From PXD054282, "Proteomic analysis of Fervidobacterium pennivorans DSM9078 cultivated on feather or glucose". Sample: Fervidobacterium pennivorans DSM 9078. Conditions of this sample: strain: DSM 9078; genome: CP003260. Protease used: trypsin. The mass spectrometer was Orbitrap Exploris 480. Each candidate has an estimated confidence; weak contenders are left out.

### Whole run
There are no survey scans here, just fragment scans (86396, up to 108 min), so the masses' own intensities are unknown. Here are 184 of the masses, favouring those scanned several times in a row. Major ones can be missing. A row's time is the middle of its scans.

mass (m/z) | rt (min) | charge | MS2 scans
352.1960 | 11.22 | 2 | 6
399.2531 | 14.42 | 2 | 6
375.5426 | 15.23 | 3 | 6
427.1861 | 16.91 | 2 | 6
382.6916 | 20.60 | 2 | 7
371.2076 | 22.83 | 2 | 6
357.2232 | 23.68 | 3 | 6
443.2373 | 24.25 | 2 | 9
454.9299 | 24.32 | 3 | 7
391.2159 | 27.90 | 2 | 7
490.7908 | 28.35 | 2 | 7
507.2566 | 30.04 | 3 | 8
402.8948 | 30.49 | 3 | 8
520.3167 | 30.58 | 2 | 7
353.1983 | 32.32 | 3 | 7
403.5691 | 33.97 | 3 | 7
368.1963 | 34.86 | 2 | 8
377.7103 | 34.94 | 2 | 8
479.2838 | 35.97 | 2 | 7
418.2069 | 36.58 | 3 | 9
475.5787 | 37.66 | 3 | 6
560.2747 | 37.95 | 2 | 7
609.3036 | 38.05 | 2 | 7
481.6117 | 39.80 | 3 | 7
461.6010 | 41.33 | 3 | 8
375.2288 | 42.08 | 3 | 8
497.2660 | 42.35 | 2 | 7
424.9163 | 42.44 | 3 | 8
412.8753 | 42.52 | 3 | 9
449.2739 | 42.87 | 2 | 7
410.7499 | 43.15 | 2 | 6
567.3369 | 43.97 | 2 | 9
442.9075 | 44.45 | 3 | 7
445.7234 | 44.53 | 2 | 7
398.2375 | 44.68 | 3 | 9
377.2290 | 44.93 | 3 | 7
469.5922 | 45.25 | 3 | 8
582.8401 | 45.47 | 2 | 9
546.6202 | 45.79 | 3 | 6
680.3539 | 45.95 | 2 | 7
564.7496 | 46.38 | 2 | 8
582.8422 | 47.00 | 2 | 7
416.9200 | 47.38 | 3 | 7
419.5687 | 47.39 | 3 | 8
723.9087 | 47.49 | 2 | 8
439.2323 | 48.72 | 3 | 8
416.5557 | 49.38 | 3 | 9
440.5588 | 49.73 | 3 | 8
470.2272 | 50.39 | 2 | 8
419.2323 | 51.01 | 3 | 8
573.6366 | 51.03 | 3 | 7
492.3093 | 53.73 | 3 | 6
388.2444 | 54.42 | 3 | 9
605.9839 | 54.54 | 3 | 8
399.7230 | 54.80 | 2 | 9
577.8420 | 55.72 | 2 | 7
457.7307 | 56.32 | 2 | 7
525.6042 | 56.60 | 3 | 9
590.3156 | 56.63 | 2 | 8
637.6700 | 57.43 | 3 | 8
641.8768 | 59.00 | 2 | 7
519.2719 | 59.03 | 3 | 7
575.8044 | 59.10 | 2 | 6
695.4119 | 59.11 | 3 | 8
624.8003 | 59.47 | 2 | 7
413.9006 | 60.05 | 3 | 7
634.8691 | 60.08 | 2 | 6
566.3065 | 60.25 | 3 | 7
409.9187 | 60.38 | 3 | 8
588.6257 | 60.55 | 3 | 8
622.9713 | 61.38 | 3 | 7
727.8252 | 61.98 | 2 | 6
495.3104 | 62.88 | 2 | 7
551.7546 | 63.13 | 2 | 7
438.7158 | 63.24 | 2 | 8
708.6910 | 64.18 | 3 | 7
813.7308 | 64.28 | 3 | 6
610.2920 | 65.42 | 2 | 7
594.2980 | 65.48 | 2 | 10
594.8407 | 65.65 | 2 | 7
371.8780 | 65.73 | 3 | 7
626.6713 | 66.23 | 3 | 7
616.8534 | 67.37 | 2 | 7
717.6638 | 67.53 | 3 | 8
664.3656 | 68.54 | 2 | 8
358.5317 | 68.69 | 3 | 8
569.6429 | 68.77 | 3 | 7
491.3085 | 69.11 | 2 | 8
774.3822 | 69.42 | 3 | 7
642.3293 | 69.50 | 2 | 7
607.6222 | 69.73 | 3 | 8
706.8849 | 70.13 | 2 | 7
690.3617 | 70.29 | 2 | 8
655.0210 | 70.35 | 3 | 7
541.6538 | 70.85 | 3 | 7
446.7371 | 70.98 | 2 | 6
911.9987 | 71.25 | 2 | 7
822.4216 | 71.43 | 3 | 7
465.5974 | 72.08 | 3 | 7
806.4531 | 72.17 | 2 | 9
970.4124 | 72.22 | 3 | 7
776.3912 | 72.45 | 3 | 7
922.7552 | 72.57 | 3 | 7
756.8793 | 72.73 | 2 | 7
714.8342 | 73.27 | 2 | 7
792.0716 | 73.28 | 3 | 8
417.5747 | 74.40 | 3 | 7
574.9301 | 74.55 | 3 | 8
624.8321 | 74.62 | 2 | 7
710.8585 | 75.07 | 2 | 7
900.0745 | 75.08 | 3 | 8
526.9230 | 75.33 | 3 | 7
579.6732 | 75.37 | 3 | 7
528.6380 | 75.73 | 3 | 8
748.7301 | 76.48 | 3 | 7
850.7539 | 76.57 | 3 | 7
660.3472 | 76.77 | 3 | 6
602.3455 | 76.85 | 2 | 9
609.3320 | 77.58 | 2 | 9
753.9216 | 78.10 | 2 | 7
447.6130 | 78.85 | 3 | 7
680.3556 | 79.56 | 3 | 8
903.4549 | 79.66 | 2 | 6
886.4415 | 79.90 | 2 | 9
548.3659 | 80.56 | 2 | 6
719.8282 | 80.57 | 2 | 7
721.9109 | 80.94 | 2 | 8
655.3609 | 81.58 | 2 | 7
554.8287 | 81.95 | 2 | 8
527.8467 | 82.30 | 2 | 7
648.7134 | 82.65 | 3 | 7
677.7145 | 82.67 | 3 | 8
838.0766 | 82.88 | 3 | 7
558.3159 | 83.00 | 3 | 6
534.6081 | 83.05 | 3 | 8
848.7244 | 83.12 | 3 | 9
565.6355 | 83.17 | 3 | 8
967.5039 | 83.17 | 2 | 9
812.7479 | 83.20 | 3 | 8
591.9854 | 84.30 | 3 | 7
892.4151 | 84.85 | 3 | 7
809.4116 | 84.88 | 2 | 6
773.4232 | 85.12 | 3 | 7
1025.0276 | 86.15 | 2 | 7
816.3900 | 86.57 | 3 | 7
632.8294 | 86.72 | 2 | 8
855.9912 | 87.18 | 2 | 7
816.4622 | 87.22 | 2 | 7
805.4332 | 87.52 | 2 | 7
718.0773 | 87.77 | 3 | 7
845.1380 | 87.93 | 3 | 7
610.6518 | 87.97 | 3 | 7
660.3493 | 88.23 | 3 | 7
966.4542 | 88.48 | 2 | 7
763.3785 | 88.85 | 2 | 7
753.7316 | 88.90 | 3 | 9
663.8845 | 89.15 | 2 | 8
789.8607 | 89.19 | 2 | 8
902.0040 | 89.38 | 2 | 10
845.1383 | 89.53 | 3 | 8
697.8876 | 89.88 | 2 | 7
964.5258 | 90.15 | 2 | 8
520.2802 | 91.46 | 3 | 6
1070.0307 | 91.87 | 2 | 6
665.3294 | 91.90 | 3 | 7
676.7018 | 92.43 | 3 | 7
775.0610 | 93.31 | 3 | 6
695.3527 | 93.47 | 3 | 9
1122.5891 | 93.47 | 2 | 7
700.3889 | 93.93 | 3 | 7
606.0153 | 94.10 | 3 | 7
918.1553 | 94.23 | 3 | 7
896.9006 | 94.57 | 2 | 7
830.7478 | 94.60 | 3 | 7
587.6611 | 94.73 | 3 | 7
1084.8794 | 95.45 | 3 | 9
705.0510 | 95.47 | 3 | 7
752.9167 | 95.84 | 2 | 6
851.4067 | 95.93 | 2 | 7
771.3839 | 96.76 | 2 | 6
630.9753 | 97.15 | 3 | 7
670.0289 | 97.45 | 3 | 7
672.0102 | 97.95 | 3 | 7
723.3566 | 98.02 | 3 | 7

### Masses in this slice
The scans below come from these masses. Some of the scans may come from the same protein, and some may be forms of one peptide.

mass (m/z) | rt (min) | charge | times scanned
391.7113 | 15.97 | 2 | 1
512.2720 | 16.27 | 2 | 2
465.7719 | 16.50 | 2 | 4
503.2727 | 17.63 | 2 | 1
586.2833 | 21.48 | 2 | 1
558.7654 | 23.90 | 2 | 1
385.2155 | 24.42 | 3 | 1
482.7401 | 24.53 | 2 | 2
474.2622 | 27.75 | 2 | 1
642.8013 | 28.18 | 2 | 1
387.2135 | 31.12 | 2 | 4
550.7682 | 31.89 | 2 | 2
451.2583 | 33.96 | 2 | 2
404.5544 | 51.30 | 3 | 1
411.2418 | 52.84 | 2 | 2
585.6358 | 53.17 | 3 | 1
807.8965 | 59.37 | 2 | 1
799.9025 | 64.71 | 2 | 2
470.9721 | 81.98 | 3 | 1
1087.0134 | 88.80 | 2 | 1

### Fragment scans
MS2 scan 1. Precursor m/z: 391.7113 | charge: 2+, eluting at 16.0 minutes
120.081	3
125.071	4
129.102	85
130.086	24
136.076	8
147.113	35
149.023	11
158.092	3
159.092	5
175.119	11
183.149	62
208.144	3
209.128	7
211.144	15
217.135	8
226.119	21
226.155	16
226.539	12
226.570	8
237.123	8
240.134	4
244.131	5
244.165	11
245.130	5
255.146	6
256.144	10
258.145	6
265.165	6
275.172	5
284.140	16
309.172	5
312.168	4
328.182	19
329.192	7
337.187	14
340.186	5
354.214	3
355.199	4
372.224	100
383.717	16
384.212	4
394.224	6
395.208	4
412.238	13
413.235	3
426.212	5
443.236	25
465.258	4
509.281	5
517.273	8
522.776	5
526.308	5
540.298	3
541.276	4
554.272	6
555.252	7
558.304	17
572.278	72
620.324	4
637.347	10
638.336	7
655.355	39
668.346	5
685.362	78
Peak identities: 175.119: y1, 329.192: y3, 443.236: y4, 572.278: y5, 685.362: y6, 211.144: b2, 340.186: b3, 158.092: y1-NH3, 255.146: y2-NH3, 312.168: y3-NH3, 426.212: y4-NH3, 554.272: y5-H2O, 555.252: y5-NH3, 183.149: a2
Possible peptides:
* PLENGPR [99%]
From: DNA replication and repair protein RadC (Ferpe_0598, H9UB35)

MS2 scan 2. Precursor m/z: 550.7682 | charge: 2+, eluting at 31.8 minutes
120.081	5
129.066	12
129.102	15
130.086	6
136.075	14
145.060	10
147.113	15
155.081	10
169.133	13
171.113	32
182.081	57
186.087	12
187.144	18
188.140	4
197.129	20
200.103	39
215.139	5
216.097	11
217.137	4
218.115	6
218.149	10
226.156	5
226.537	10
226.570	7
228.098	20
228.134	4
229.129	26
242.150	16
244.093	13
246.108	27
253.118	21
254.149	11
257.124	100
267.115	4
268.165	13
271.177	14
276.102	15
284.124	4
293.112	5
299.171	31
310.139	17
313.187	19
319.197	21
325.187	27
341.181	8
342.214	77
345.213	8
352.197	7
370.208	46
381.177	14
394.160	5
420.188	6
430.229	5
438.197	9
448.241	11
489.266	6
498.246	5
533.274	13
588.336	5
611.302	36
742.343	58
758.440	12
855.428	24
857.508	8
Peak identities: 147.113: y1, 218.149: y2, 319.197: y3, 448.241: y4, 611.302: y5, 742.343: y6, 855.428: y7, 145.060: b2, 246.108: b3, 129.102: y1-H2O, 130.086: y1-NH3, 430.229: y4-H2O, 498.246: y9-H2O²⁺, 228.098: b3-H2O, 341.181: b4-H2O, 218.115: a3, 394.160: internal YET, 136.075: Y immonium
Possible peptides:
* SGTLMYETAK [99%]
From: Succinyl-CoA synthetase, alpha subunit (Ferpe_0306, H9UAA4)
Likely also present: NEVGLVGSPTK (2+, m/z 550.80): 244.093: b2, 345.213: y3, 489.266: y5, 588.336: y6, 758.440: y8, 857.508: y9

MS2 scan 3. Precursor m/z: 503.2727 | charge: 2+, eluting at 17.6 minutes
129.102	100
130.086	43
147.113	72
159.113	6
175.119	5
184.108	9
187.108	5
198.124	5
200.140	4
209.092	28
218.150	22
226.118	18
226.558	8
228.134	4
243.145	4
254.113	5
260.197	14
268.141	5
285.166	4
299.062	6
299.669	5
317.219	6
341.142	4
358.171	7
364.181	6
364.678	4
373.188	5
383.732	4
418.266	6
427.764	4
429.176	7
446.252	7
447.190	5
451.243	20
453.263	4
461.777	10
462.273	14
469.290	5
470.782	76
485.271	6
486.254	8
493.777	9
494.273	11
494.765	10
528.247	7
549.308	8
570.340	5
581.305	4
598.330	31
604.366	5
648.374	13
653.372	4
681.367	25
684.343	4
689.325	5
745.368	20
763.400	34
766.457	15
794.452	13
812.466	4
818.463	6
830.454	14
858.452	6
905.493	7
Peak identities: 147.113: y1, 218.150: y2, 317.219: y3, 418.266: y4, 549.308: y5, 648.374: y6, 763.400: y7, 446.252: y8²⁺, 243.145: b2, 358.171: b3, 689.325: b6, 129.102: y1-H2O, 130.086: y1-NH3, 200.140: y2-H2O, 226.118: b2-NH3, 341.142: b3-NH3, 494.273: precursor-H2O²⁺, 494.765: precursor-NH3²⁺, 447.190: internal DVMT
Possible peptides:
* NKDVMTVAK [99%]
From: DNA replication and repair protein RadC (Ferpe_0598, H9UB35)
Likely also present: QRIAEM(+15.99)IK (2+, m/z 502.78): 260.197: y2, 285.166: b2, 469.290: b4, 598.330: b5, 745.368: b6, 858.452: b7

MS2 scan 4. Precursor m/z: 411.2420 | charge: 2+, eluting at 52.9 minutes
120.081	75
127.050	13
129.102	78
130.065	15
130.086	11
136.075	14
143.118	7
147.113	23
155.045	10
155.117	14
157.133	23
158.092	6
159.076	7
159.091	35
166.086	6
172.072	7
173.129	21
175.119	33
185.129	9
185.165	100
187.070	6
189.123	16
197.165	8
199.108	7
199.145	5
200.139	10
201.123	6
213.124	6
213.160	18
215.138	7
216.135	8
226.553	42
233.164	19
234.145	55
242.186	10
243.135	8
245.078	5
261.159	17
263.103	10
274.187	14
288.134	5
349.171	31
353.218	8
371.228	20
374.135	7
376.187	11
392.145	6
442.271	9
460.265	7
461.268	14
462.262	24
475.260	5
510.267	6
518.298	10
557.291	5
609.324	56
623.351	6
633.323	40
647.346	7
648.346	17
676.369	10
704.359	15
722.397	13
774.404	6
Peak identities: 147.113: y1, 234.145: y2, 349.171: y3, 609.324: y5, 213.160: b2, 129.102: y1-H2O, 130.086: y1-NH3, 216.135: y2-H2O, 185.165: a2, 376.187: internal FLD, 120.081: F immonium
Possible peptides:
* VIFLDSK [70%]
* VILDFSK [30%]
More than one peptide fits the precursor and some of the fragments.
From: DNA replication and repair protein RadC (Ferpe_0598, H9UB35), if the peptide is right

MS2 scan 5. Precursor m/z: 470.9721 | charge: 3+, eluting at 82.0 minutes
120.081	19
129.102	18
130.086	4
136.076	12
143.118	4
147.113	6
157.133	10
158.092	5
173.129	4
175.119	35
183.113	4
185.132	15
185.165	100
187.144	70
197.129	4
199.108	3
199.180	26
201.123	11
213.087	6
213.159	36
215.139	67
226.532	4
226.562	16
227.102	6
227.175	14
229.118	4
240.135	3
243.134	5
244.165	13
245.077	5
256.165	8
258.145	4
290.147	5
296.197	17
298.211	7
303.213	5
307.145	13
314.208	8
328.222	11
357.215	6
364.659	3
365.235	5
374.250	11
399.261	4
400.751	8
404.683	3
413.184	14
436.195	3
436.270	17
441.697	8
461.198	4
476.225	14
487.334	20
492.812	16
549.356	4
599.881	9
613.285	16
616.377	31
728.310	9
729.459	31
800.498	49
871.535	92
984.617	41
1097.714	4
Peak identities: 175.119: y1, 303.213: y2, 374.250: y3, 487.334: y4, 616.377: y5, 729.459: y6, 365.235: y6²⁺, 800.498: y7, 400.751: y7²⁺, 871.535: y8, 436.270: y8²⁺, 984.617: y9, 492.812: y9²⁺, 1097.714: y10, 549.356: y10²⁺, 599.881: y11²⁺, 213.159: b2, 314.208: b3, 158.092: y1-NH3, 296.197: b3-H2O, 185.165: a2, 173.129: internal VT-CO, 183.113: internal VT-H2O, 187.144: internal TL-CO, 197.129: internal TL-H2O, 199.180: internal LI-CO, 201.123: internal VT, 215.139: internal TL, 227.175: internal LI, 243.134: internal LE, 256.165: internal IAA, 298.211: internal LIA, 328.222: internal TLI, 399.261: internal TLIA
Possible peptides:
* IVTLIAALEIAKR [99%]
From: DNA replication and repair protein RadC (Ferpe_0598, H9UB35)

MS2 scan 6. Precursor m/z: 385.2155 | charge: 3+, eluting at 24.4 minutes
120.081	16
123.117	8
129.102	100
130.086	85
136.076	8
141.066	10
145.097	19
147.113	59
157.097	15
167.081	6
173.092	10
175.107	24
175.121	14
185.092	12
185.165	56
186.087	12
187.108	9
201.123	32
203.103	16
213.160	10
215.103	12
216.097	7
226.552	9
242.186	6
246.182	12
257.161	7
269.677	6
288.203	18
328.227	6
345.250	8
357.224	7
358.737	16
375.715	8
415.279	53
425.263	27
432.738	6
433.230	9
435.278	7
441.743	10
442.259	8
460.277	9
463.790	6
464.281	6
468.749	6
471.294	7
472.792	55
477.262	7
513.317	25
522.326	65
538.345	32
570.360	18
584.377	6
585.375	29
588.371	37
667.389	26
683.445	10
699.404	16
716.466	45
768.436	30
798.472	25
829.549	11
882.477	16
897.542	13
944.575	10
Peak identities: 175.121: y1, 882.477: b9, 441.743: b9²⁺, 433.230: y8-NH3²⁺, 141.066: b2-H2O, 432.738: b9-H2O²⁺
Possible peptides:
* GTLTTSIAHPR [60%]
* other [40%]
From: DNA replication and repair protein RadC (Ferpe_0598, H9UB35), if the peptide is right
Likely also present: TTANTELHLR (3+, m/z 385.88): 203.103: b2, 288.203: y2, 425.263: y3, 538.345: y4, 667.389: y5, 768.436: y6

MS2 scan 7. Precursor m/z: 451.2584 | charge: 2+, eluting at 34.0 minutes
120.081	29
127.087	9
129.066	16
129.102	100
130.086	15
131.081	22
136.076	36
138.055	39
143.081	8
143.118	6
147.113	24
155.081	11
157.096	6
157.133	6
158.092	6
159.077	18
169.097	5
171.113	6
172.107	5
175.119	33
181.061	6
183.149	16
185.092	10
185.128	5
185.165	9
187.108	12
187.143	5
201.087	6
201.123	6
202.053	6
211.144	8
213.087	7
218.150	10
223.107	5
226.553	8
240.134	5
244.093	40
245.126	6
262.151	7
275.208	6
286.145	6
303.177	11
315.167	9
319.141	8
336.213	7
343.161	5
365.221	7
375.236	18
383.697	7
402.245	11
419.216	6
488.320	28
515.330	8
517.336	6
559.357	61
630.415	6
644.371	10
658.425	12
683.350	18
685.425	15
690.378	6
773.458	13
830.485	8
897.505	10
Peak identities: 175.119: y1, 262.151: y2, 375.236: y3, 488.320: y4, 559.357: y5, 658.425: y6, 773.458: y7, 129.066: b2, 244.093: b3, 343.161: b4, 158.092: y1-NH3, 245.126: y2-NH3, 315.167: a4
Possible peptides:
* AGDVAIISR [99%]
From: Succinyl-CoA synthetase, alpha subunit (Ferpe_0306, H9UAA4)

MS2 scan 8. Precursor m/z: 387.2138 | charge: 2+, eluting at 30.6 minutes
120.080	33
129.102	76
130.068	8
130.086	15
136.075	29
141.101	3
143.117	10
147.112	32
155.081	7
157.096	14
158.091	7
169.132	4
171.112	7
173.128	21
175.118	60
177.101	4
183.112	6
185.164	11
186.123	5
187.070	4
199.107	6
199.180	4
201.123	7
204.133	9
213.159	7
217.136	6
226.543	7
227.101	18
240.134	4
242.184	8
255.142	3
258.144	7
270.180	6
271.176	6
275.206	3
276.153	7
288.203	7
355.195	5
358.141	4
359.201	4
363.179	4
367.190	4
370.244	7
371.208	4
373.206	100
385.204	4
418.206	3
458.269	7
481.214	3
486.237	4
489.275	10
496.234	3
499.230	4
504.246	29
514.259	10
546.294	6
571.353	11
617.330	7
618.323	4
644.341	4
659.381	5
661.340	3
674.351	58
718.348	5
Peak identities: 147.112: y1, 276.153: y2, 373.206: y3, 504.246: y4, 617.330: y5, 674.351: y6, 157.096: b2, 270.180: b3, 130.086: y1-NH3, 258.144: y2-H2O, 355.195: y3-H2O, 486.237: y4-H2O, 129.102: a2, 242.184: a3, 143.117: internal GI-CO, 171.112: internal GI, 199.107: internal PE-CO, 227.101: internal PE, 358.141: internal MPE
Possible peptides:
* VGIMPEK [99%]
From: Succinyl-CoA synthetase, alpha subunit (Ferpe_0306, H9UAA4)

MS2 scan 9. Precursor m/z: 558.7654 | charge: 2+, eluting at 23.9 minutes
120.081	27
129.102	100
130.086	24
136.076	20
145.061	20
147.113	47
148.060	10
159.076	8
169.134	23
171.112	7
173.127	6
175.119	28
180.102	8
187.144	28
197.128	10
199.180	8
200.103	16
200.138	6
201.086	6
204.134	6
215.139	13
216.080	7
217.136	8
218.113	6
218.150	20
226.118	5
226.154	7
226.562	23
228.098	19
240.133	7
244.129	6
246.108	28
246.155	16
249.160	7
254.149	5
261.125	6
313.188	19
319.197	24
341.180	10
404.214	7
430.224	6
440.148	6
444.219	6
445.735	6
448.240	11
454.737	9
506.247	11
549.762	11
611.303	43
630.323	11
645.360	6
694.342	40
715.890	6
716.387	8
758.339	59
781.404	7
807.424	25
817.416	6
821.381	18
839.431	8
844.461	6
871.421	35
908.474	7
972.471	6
Relative to scan 2, the neutral mass is about 15.99 Da heavier. Recurring here: scan 2's b2, b3, y1, y2, y3, y4 and y5. Shifted by that mass: scan 2's y6 to 758.339, y7 to 871.421.
Peak identities: 147.113: y1, 218.150: y2, 319.197: y3, 448.240: y4, 611.303: y5, 758.339: y6, 871.421: y7, 972.471: y8, 145.061: b2, 246.108: b3, 129.102: y1-H2O, 130.086: y1-NH3, 200.138: y2-H2O, 694.342: y6-CH4SO, 807.424: y7-CH4SO, 908.474: y8-CH4SO, 506.247: y9-H2O²⁺, 228.098: b3-H2O, 341.180: b4-H2O, 218.113: a3, 549.762: precursor-H2O²⁺, 440.148: internal M(+15.99)YE, 136.076: Y immonium
Possible peptides:
* SGTLM(+15.99)YETAK [99%]
From: Succinyl-CoA synthetase, alpha subunit (Ferpe_0306, H9UAA4)

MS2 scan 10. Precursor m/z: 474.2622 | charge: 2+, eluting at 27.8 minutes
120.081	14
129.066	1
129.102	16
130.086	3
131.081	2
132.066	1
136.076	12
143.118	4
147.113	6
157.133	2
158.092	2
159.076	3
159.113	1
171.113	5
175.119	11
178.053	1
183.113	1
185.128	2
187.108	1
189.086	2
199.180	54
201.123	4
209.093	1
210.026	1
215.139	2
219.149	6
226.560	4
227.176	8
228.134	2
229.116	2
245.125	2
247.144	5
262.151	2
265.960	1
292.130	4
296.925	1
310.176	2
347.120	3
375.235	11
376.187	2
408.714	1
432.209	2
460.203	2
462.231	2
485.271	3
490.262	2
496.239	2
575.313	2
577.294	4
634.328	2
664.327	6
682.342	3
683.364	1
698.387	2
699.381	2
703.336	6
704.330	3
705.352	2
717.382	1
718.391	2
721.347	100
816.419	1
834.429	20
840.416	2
Peak identities: 175.119: y1, 262.151: y2, 375.235: y3, 490.262: y4, 577.294: y5, 664.327: y6, 721.347: y7, 834.429: y8, 227.176: b2, 158.092: y1-NH3, 245.125: y2-NH3, 703.336: y7-H2O, 816.419: y8-H2O, 408.714: y8-H2O²⁺, 199.180: a2, 143.118: internal IG-CO, 171.113: internal IG, 183.113: internal IS-H2O, 201.123: internal IS, 229.116: internal DI, 347.120: internal GSSD
Possible peptides:
* IIGSSDISR [99%]
From: DNA replication and repair protein RadC (Ferpe_0598, H9UB35)

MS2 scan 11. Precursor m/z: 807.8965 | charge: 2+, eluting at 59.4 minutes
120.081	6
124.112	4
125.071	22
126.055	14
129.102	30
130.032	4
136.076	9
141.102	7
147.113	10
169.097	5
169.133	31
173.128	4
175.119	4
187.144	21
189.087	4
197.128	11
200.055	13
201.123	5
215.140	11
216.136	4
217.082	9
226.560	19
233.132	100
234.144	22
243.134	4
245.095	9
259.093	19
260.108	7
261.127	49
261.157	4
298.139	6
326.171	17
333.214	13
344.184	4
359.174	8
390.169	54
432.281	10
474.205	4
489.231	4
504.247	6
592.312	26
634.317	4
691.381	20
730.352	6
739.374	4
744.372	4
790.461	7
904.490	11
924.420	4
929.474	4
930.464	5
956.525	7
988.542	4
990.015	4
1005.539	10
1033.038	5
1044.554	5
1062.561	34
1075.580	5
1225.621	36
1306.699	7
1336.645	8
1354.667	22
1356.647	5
Peak identities: 147.113: y1, 234.144: y2, 333.214: y3, 432.281: y4, 592.312: y5, 691.381: y6, 904.490: y8, 1005.539: y9, 1062.561: y10, 1225.621: y11, 1354.667: y12, 261.127: b2, 390.169: b3, 924.420: b8, 129.102: y1-H2O, 216.136: y2-H2O, 1044.554: y10-H2O, 1336.645: y12-H2O, 197.128: b2-CH4SO, 326.171: b3-CH4SO, 489.231: b4-CH4SO, 233.132: a2, 215.140: internal IE-CO, 243.134: internal IE, 260.108: internal VC(+57.02), 359.174: internal VVC(+57.02), 136.076: Y immonium
Possible peptides:
* M(+15.99)IEYGTNVVC(+57.02)VVSK [99%]
From: Succinyl-CoA synthetase, alpha subunit (Ferpe_0306, H9UAA4)

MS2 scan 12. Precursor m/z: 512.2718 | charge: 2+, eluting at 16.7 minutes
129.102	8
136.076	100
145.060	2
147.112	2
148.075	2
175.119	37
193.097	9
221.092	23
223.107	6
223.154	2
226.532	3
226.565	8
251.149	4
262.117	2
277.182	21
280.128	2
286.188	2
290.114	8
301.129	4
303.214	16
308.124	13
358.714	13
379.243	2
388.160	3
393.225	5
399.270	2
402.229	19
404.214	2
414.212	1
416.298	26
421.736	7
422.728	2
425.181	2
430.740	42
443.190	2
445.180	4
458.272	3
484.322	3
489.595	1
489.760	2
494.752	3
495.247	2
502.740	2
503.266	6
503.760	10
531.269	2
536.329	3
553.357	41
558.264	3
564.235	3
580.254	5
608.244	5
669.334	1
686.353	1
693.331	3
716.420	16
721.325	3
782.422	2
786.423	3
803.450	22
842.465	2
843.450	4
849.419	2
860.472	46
Peak identities: 175.119: y1, 303.214: y2, 416.298: y3, 553.357: y4, 277.182: y4²⁺, 716.420: y5, 358.714: y5²⁺, 803.450: y6, 402.229: y6²⁺, 860.472: y7, 430.740: y7²⁺, 221.092: b2, 308.124: b3, 608.244: b5, 721.325: b6, 849.419: b7, 286.188: y2-NH3, 399.270: y3-NH3, 536.329: y4-NH3, 786.423: y6-NH3, 393.225: y6-H2O²⁺, 842.465: y7-H2O, 843.450: y7-NH3, 421.736: y7-H2O²⁺, 290.114: b3-H2O, 193.097: a2, 280.128: a3, 580.254: a5, 693.331: a6, 503.266: precursor-H2O²⁺, 503.760: precursor-NH3²⁺, 145.060: internal GS, 223.154: internal HL-CO, 251.149: internal HL, 301.129: internal YH, 379.243: internal HLK, 388.160: internal SYH, 414.212: internal YHL, 445.180: internal GSYH, 136.076: Y immonium
Possible peptides:
* YGSYHLKR [99%]
From: Succinyl-CoA synthetase, alpha subunit (Ferpe_0306, H9UAA4)

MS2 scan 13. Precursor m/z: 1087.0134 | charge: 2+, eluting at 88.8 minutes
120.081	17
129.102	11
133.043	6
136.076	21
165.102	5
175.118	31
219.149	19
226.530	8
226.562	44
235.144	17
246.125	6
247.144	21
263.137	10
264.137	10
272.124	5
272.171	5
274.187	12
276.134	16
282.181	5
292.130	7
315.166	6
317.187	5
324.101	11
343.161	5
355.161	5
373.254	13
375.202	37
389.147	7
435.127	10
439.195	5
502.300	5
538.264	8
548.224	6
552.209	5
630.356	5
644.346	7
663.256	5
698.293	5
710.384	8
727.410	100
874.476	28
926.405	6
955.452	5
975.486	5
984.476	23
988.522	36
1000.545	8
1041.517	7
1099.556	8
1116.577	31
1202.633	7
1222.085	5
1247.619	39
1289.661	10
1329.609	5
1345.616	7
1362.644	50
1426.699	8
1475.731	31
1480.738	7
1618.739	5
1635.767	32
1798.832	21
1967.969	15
Peak identities: 175.118: y1, 274.187: y2, 373.254: y3, 502.300: y4, 630.356: y5, 727.410: y6, 874.476: y7, 988.522: y8, 1116.577: y9, 1247.619: y10, 1362.644: y11, 1475.731: y12, 1635.767: y13, 1798.832: y14, 247.144: b2, 375.202: b3, 538.264: b4, 698.293: b5, 926.405: b7, 710.384: y6-NH3, 1099.556: y9-NH3, 1345.616: y11-NH3, 1618.739: y13-NH3, 219.149: a2, 276.134: internal FQ, 292.130: internal QY, 324.101: internal YC(+57.02), 355.161: internal PQE, 389.147: internal C(+57.02)LD, 439.195: internal FQY, 552.209: internal YC(+57.02)LD, 120.081: F immonium, 133.043: C(cam) immonium, 136.076: Y immonium
Possible peptides:
* VFQYC(+57.02)LDMQNFPQEVVR [99%]
From: DNA replication and repair protein RadC (Ferpe_0598, H9UB35)
Likely also present: YVADGVVDTEMIPVESEHSAMSAVVGAAAAGAR (3+, m/z 1087.52): 263.137: b2, 644.346: y8, 1202.633: y14, 1289.661: y15, 1967.969: y21

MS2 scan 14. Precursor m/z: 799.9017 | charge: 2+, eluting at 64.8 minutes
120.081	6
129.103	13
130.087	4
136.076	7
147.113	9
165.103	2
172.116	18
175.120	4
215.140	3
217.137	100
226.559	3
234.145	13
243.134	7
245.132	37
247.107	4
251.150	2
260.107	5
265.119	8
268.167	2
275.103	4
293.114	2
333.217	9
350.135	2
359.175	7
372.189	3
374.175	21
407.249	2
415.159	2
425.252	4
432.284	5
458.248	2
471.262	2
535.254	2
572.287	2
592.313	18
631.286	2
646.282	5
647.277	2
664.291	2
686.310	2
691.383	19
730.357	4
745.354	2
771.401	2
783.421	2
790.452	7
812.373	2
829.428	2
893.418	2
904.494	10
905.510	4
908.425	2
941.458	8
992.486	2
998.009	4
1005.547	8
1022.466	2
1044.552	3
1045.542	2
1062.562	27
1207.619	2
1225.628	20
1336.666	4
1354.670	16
Against scan 11, this peptide measures about 15.99 Da lighter. Recurring here: scan 11's y4, y5, y6, y8, y9, y10, y11 and y12. Moved by the same mass: that scan's b2 to 245.132, b3 to 374.175, b8 to 908.425.
Peak identities: 147.113: y1, 234.145: y2, 333.217: y3, 432.284: y4, 592.313: y5, 691.383: y6, 790.452: y7, 904.494: y8, 1005.547: y9, 1062.562: y10, 1225.628: y11, 1354.670: y12, 245.132: b2, 374.175: b3, 908.425: b8, 129.103: y1-H2O, 130.087: y1-NH3, 1044.552: y10-H2O, 1045.542: y10-NH3, 1207.619: y11-H2O, 1336.666: y12-H2O, 217.137: a2, 215.140: internal IE-CO, 243.134: internal IE, 260.107: internal VC(+57.02), 265.119: internal EY-CO, 275.103: internal EY-H2O, 293.114: internal EY, 350.135: internal EYG, 359.175: internal VVC(+57.02), 372.189: internal GTNV, 458.248: internal VVC(+57.02)V, 136.076: Y immonium
Possible peptides:
* MIEYGTNVVC(+57.02)VVSK [99%]
From: Succinyl-CoA synthetase, alpha subunit (Ferpe_0306, H9UAA4)

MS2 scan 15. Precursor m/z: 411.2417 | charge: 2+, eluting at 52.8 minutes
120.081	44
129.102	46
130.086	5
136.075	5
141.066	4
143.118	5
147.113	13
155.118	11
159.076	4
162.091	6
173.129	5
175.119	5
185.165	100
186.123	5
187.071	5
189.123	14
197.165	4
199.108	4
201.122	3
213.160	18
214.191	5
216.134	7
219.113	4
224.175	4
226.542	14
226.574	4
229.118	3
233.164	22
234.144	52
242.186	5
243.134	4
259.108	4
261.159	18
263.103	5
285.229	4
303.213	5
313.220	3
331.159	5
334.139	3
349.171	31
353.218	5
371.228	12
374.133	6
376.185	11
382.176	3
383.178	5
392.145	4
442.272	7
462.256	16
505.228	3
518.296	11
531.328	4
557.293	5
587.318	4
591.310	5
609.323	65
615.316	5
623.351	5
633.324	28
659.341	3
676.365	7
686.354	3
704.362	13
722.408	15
Peak identities: 147.113: y1, 234.144: y2, 349.171: y3, 462.256: y4, 609.323: y5, 722.408: y6, 213.160: b2, 129.102: y1-H2O, 130.086: y1-NH3, 216.134: y2-H2O, 331.159: y3-H2O, 591.310: y5-H2O, 185.165: a2, 201.122: internal LD-CO, 229.118: internal LD, 233.164: internal IF-CO, 261.159: internal IF, 376.185: internal FLD, 120.081: F immonium
Possible peptides:
* VIFLDSK [98%]
From: DNA replication and repair protein RadC (Ferpe_0598, H9UB35)

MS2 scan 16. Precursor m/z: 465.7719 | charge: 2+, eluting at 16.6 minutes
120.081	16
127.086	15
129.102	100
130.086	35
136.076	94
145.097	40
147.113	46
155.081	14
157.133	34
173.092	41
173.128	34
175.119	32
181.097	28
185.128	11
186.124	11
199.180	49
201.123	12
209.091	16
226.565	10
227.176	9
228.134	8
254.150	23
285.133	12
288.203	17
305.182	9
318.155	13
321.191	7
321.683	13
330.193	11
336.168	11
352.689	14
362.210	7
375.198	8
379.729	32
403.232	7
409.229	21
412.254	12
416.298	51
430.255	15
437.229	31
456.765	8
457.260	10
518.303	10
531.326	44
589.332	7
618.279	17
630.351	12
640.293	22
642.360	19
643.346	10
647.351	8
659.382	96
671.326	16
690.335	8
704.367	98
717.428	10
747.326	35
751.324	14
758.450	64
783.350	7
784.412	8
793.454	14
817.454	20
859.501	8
Peak identities: 147.113: y1, 416.298: y3, 531.326: y4, 659.382: y5, 330.193: y5²⁺, 758.450: y6, 379.729: y6²⁺, 859.501: y7, 430.255: y7²⁺, 173.092: b2, 129.102: y1-H2O, 130.086: y1-NH3, 642.360: y5-NH3, 321.191: y5-H2O²⁺, 321.683: y5-NH3²⁺, 155.081: b2-H2O, 254.150: b3-H2O, 145.097: a2, 456.765: precursor-H2O²⁺, 457.260: precursor-NH3²⁺
Possible peptides:
* ATVQDLRK [99%]
From: DNA replication and repair protein RadC (Ferpe_0598, H9UB35)

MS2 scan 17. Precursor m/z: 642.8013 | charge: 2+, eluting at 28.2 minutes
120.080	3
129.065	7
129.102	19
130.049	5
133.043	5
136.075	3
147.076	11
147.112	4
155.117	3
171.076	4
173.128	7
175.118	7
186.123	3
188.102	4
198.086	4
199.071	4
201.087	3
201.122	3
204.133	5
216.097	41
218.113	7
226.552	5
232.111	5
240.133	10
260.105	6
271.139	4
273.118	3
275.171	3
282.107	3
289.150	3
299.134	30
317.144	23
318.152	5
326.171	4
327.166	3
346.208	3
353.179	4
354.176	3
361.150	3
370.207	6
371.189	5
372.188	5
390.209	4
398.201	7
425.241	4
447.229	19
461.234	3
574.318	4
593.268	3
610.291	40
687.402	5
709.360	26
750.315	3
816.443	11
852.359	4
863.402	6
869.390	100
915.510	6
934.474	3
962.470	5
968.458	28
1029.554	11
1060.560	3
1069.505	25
Peak identities: 175.118: y1, 390.209: y4, 447.229: y5, 610.291: y6, 709.360: y7, 869.390: y8, 968.458: y9, 1069.505: y10, 216.097: b2, 317.144: b3, 593.268: y6-NH3, 852.359: y8-NH3, 198.086: b2-H2O, 199.071: b2-NH3, 299.134: b3-H2O, 398.201: b4-H2O, 188.102: a2, 289.150: a3, 173.128: internal TV-CO, 201.122: internal TV, 232.111: internal VC(+57.02)-CO, 260.105: internal VC(+57.02), 273.118: internal GGTG, 361.150: internal TVC(+57.02), 133.043: C(cam) immonium, 136.075: Y immonium
Possible peptides:
* TNTVC(+57.02)VYGGTGR [99%]
From: Succinyl-CoA synthetase, alpha subunit (Ferpe_0306, H9UAA4)

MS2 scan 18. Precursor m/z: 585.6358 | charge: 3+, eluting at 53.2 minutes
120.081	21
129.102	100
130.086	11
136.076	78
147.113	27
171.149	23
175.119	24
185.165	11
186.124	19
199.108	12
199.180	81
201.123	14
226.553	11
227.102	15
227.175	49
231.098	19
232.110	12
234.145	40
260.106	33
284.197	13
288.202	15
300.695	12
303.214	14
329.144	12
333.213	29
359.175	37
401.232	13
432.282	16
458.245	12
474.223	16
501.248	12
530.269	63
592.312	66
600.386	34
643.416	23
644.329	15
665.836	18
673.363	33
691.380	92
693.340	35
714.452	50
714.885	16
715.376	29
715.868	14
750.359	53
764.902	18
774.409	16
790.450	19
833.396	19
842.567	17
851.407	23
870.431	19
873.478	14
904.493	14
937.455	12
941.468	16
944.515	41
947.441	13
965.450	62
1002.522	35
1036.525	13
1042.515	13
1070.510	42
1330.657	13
Relative to scan 14, this peptide measures about 156.10 Da heavier. Shared peaks include scan 14's y1, y2, y3, y4, y5, y6, y7 and y8. Shifted by that mass: scan 14's b2 to 401.232 (b3 here).
Peak identities: 147.113: y1, 234.145: y2, 333.213: y3, 432.282: y4, 592.312: y5, 691.380: y6, 790.450: y7, 904.493: y8, 401.232: b3, 693.340: b5, 750.359: b6, 851.407: b7, 965.450: b8, 129.102: y1-H2O, 130.086: y1-NH3, 673.363: y6-H2O, 833.396: b7-H2O, 947.441: b8-H2O, 474.223: b8-H2O²⁺, 937.455: a8, 232.110: internal VC(+57.02)-CO, 260.106: internal VC(+57.02), 359.175: internal VVC(+57.02), 458.245: internal VVC(+57.02)V, 136.076: Y immonium
Possible peptides:
* RMIEYGTNVVC(+57.02)VVSK [99%]
From: Succinyl-CoA synthetase, alpha subunit (Ferpe_0306, H9UAA4)

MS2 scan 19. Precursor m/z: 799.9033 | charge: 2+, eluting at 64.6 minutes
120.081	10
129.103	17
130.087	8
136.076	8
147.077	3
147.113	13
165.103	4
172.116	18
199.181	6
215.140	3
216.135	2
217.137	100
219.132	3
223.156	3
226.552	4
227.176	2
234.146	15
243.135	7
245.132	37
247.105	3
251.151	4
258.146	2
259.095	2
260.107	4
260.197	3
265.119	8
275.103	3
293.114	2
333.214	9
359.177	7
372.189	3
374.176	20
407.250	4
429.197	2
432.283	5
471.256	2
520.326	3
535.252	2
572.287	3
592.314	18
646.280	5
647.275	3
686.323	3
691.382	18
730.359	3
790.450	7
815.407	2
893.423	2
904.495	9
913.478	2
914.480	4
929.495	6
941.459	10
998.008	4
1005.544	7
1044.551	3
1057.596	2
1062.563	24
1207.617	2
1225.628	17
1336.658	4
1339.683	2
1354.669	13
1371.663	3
The same precursor as scan 14 and at about the same time. The peaks in common include that scan's y5, y6, y7, y8, y9, y10, y11 and y12.
Peak identities: 147.113: y1, 234.146: y2, 333.214: y3, 432.283: y4, 592.314: y5, 691.382: y6, 790.450: y7, 904.495: y8, 1005.544: y9, 1062.563: y10, 1225.628: y11, 1354.669: y12, 245.132: b2, 374.176: b3, 129.103: y1-H2O, 130.087: y1-NH3, 216.135: y2-H2O, 1044.551: y10-H2O, 1207.617: y11-H2O, 1336.658: y12-H2O, 217.137: a2, 215.140: internal IE-CO, 243.135: internal IE, 260.107: internal VC(+57.02), 265.119: internal EY-CO, 275.103: internal EY-H2O, 293.114: internal EY, 359.177: internal VVC(+57.02), 372.189: internal GTNV, 136.076: Y immonium
Possible peptides:
* MIEYGTNVVC(+57.02)VVSK [90%]
From: Succinyl-CoA synthetase, alpha subunit (Ferpe_0306, H9UAA4)

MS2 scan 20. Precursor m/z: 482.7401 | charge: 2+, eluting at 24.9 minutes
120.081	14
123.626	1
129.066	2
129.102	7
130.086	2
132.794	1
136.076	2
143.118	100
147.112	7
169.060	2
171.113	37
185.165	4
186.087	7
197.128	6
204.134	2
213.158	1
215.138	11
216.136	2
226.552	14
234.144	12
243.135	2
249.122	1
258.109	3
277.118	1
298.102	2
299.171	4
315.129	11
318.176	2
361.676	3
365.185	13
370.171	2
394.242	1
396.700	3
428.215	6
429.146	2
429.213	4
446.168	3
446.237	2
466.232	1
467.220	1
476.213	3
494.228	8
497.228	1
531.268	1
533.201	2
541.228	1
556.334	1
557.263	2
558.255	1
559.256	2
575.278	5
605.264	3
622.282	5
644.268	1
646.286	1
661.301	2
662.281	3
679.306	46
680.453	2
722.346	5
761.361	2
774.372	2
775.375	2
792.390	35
Peak identities: 147.112: y1, 204.134: y2, 318.176: y3, 446.237: y4, 575.278: y5, 722.346: y6, 361.676: y6²⁺, 243.135: b2, 129.102: y1-H2O, 130.086: y1-NH3, 429.213: y4-NH3, 557.263: y5-H2O, 558.255: y5-NH3, 215.138: a2, 120.081: F immonium
Possible peptides:
* EIFEQNGK [90%]
From: DNA replication and repair protein RadC (Ferpe_0598, H9UB35)

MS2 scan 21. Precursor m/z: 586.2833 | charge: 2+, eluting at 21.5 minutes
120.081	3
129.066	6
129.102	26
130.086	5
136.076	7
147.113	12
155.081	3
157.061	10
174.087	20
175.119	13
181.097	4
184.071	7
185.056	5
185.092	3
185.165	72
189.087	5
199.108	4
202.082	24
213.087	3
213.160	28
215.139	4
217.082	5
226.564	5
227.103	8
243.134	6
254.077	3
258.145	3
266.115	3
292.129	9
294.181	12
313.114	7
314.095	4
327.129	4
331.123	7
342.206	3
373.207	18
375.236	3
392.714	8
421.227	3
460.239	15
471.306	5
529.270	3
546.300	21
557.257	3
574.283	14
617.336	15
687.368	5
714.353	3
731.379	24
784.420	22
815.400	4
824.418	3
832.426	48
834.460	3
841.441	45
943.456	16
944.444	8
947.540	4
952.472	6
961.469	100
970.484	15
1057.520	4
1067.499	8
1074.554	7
Peak identities: 147.113: y1, 373.207: y3, 460.239: y4, 574.283: y5, 687.368: y6, 784.420: y7, 392.714: y7²⁺, 841.441: y8, 421.227: y8²⁺, 970.484: y9, 1057.520: y10, 202.082: b2, 331.123: b3, 129.102: y1-H2O, 130.086: y1-NH3, 258.145: y2-H2O, 557.257: y5-NH3, 824.418: y8-NH3, 952.472: y9-H2O, 184.071: b2-H2O, 185.056: b2-NH3, 313.114: b3-H2O, 314.095: b3-NH3, 174.087: a2
Possible peptides:
* NSEGPLNSPEK [99%]
From: DNA replication and repair protein RadC (Ferpe_0598, H9UB35)

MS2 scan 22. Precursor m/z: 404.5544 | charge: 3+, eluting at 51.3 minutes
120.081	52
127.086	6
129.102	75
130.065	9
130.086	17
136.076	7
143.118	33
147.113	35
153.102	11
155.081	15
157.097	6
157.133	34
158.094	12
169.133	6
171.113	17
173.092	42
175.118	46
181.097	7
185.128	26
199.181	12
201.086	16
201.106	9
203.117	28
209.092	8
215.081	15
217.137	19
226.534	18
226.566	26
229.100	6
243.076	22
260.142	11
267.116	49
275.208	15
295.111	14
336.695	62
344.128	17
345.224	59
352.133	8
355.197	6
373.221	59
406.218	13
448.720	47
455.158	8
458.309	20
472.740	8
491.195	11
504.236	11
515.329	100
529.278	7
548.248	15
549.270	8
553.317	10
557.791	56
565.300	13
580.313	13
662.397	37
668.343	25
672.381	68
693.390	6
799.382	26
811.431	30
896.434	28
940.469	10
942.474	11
Relative to scan 8, the neutral mass is about 438.23 Da heavier. Shared peaks include scan 8's b2 and y1. Moved by the same mass: that scan's y3 to 811.431 (y6 here), y4 to 942.474 (y7 here).
Peak identities: 147.113: y1, 811.431: y6, 406.218: y6²⁺, 942.474: y7, 157.097: b2, 130.086: y1-NH3, 129.102: a2, 120.081: F immonium, 136.076: Y immonium
Possible peptides:
* VGIMPEKYFK [90%]
From: Succinyl-CoA synthetase, alpha subunit (Ferpe_0306, H9UAA4)
Likely also present: M(+15.99)FGIGIR (2+, m/z 405.22): 175.118: y1, 295.111: b2, 345.224: y3, 352.133: b3, 458.309: y4, 515.329: y5, 662.397: y6

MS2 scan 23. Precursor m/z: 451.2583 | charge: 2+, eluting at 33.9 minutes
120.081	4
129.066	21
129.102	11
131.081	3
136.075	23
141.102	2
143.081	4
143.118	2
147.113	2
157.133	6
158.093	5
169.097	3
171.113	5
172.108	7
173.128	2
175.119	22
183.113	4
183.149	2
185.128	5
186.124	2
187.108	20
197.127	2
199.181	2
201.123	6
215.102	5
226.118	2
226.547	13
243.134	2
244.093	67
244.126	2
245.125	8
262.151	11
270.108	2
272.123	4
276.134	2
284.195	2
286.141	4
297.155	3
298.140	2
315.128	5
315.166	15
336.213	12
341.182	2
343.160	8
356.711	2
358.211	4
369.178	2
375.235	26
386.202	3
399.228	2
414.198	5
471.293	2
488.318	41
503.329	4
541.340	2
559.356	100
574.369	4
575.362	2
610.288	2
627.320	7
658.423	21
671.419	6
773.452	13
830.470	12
Same precursor as scan 7 and at about the same time. The peaks in common include that scan's b4, y1, y2, y3, y4, y5, y6 and y7.
Peak identities: 175.119: y1, 262.151: y2, 375.235: y3, 488.318: y4, 559.356: y5, 658.423: y6, 773.452: y7, 830.470: y8, 129.066: b2, 244.093: b3, 343.160: b4, 414.198: b5, 158.093: y1-NH3, 245.125: y2-NH3, 358.211: y3-NH3, 471.293: y4-NH3, 541.340: y5-H2O, 315.166: a4, 386.202: a5, 143.118: internal VA-CO, 157.133: internal AI-CO, 171.113: internal VA, 173.128: internal IS-CO, 183.113: internal IS-H2O, 185.128: internal AI, 187.108: internal DV-CO, 201.123: internal IS, 215.102: internal DV, 272.123: internal GDV, 284.195: internal VAI, 286.141: internal DVA
Possible peptides:
* AGDVAIISR [99%]
From: Succinyl-CoA synthetase, alpha subunit (Ferpe_0306, H9UAA4)

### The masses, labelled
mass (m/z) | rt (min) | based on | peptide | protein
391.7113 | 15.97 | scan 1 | PLENGPR | DNA replication and repair protein RadC (H9UB35)
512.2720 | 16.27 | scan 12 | YGSYHLKR | Succinyl-CoA synthetase, alpha subunit (H9UAA4)
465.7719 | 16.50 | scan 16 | ATVQDLRK | DNA replication and repair protein RadC (H9UB35)
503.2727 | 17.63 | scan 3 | NKDVMTVAK | DNA replication and repair protein RadC (H9UB35)
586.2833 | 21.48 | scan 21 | NSEGPLNSPEK | DNA replication and repair protein RadC (H9UB35)
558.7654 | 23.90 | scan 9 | SGTLM(+15.99)YETAK | Succinyl-CoA synthetase, alpha subunit (H9UAA4)
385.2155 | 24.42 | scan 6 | GTLTTSIAHPR (uncertain) | DNA replication and repair protein RadC (H9UB35), if the peptide is right
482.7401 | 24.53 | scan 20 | EIFEQNGK | DNA replication and repair protein RadC (H9UB35)
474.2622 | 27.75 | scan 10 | IIGSSDISR | DNA replication and repair protein RadC (H9UB35)
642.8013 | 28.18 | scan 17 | TNTVC(+57.02)VYGGTGR | Succinyl-CoA synthetase, alpha subunit (H9UAA4)
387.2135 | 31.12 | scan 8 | VGIMPEK | Succinyl-CoA synthetase, alpha subunit (H9UAA4)
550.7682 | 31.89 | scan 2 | SGTLMYETAK | Succinyl-CoA synthetase, alpha subunit (H9UAA4)
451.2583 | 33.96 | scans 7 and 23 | AGDVAIISR | Succinyl-CoA synthetase, alpha subunit (H9UAA4)
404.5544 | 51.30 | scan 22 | VGIMPEKYFK | Succinyl-CoA synthetase, alpha subunit (H9UAA4)
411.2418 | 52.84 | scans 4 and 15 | VIFLDSK | DNA replication and repair protein RadC (H9UB35)
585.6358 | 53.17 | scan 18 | RMIEYGTNVVC(+57.02)VVSK | Succinyl-CoA synthetase, alpha subunit (H9UAA4)
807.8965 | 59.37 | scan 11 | M(+15.99)IEYGTNVVC(+57.02)VVSK | Succinyl-CoA synthetase, alpha subunit (H9UAA4)
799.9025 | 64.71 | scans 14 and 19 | MIEYGTNVVC(+57.02)VVSK | Succinyl-CoA synthetase, alpha subunit (H9UAA4)
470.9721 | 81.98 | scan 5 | IVTLIAALEIAKR | DNA replication and repair protein RadC (H9UB35)
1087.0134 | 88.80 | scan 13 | VFQYC(+57.02)LDMQNFPQEVVR | DNA replication and repair protein RadC (H9UB35)

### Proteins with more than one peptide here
- Scans 1, 3, 5, 10, 13, 15, 16, 20 and 21: 9 peptides of DNA replication and repair protein RadC (Ferpe_0598, H9UB35). These scans cover residues 2-8, 35-51, 59-66, 75-87, 95-129 and 132-140 of its 218 residues. Scans 4 and 6 may belong here too.
- Scans 2, 7, 8, 9, 11, 12, 14, 17, 18, 19, 22 and 23: 8 peptides of Succinyl-CoA synthetase, alpha subunit (Ferpe_0306, H9UAA4). These scans cover residues 5-38 and 131-159 of its 282 residues.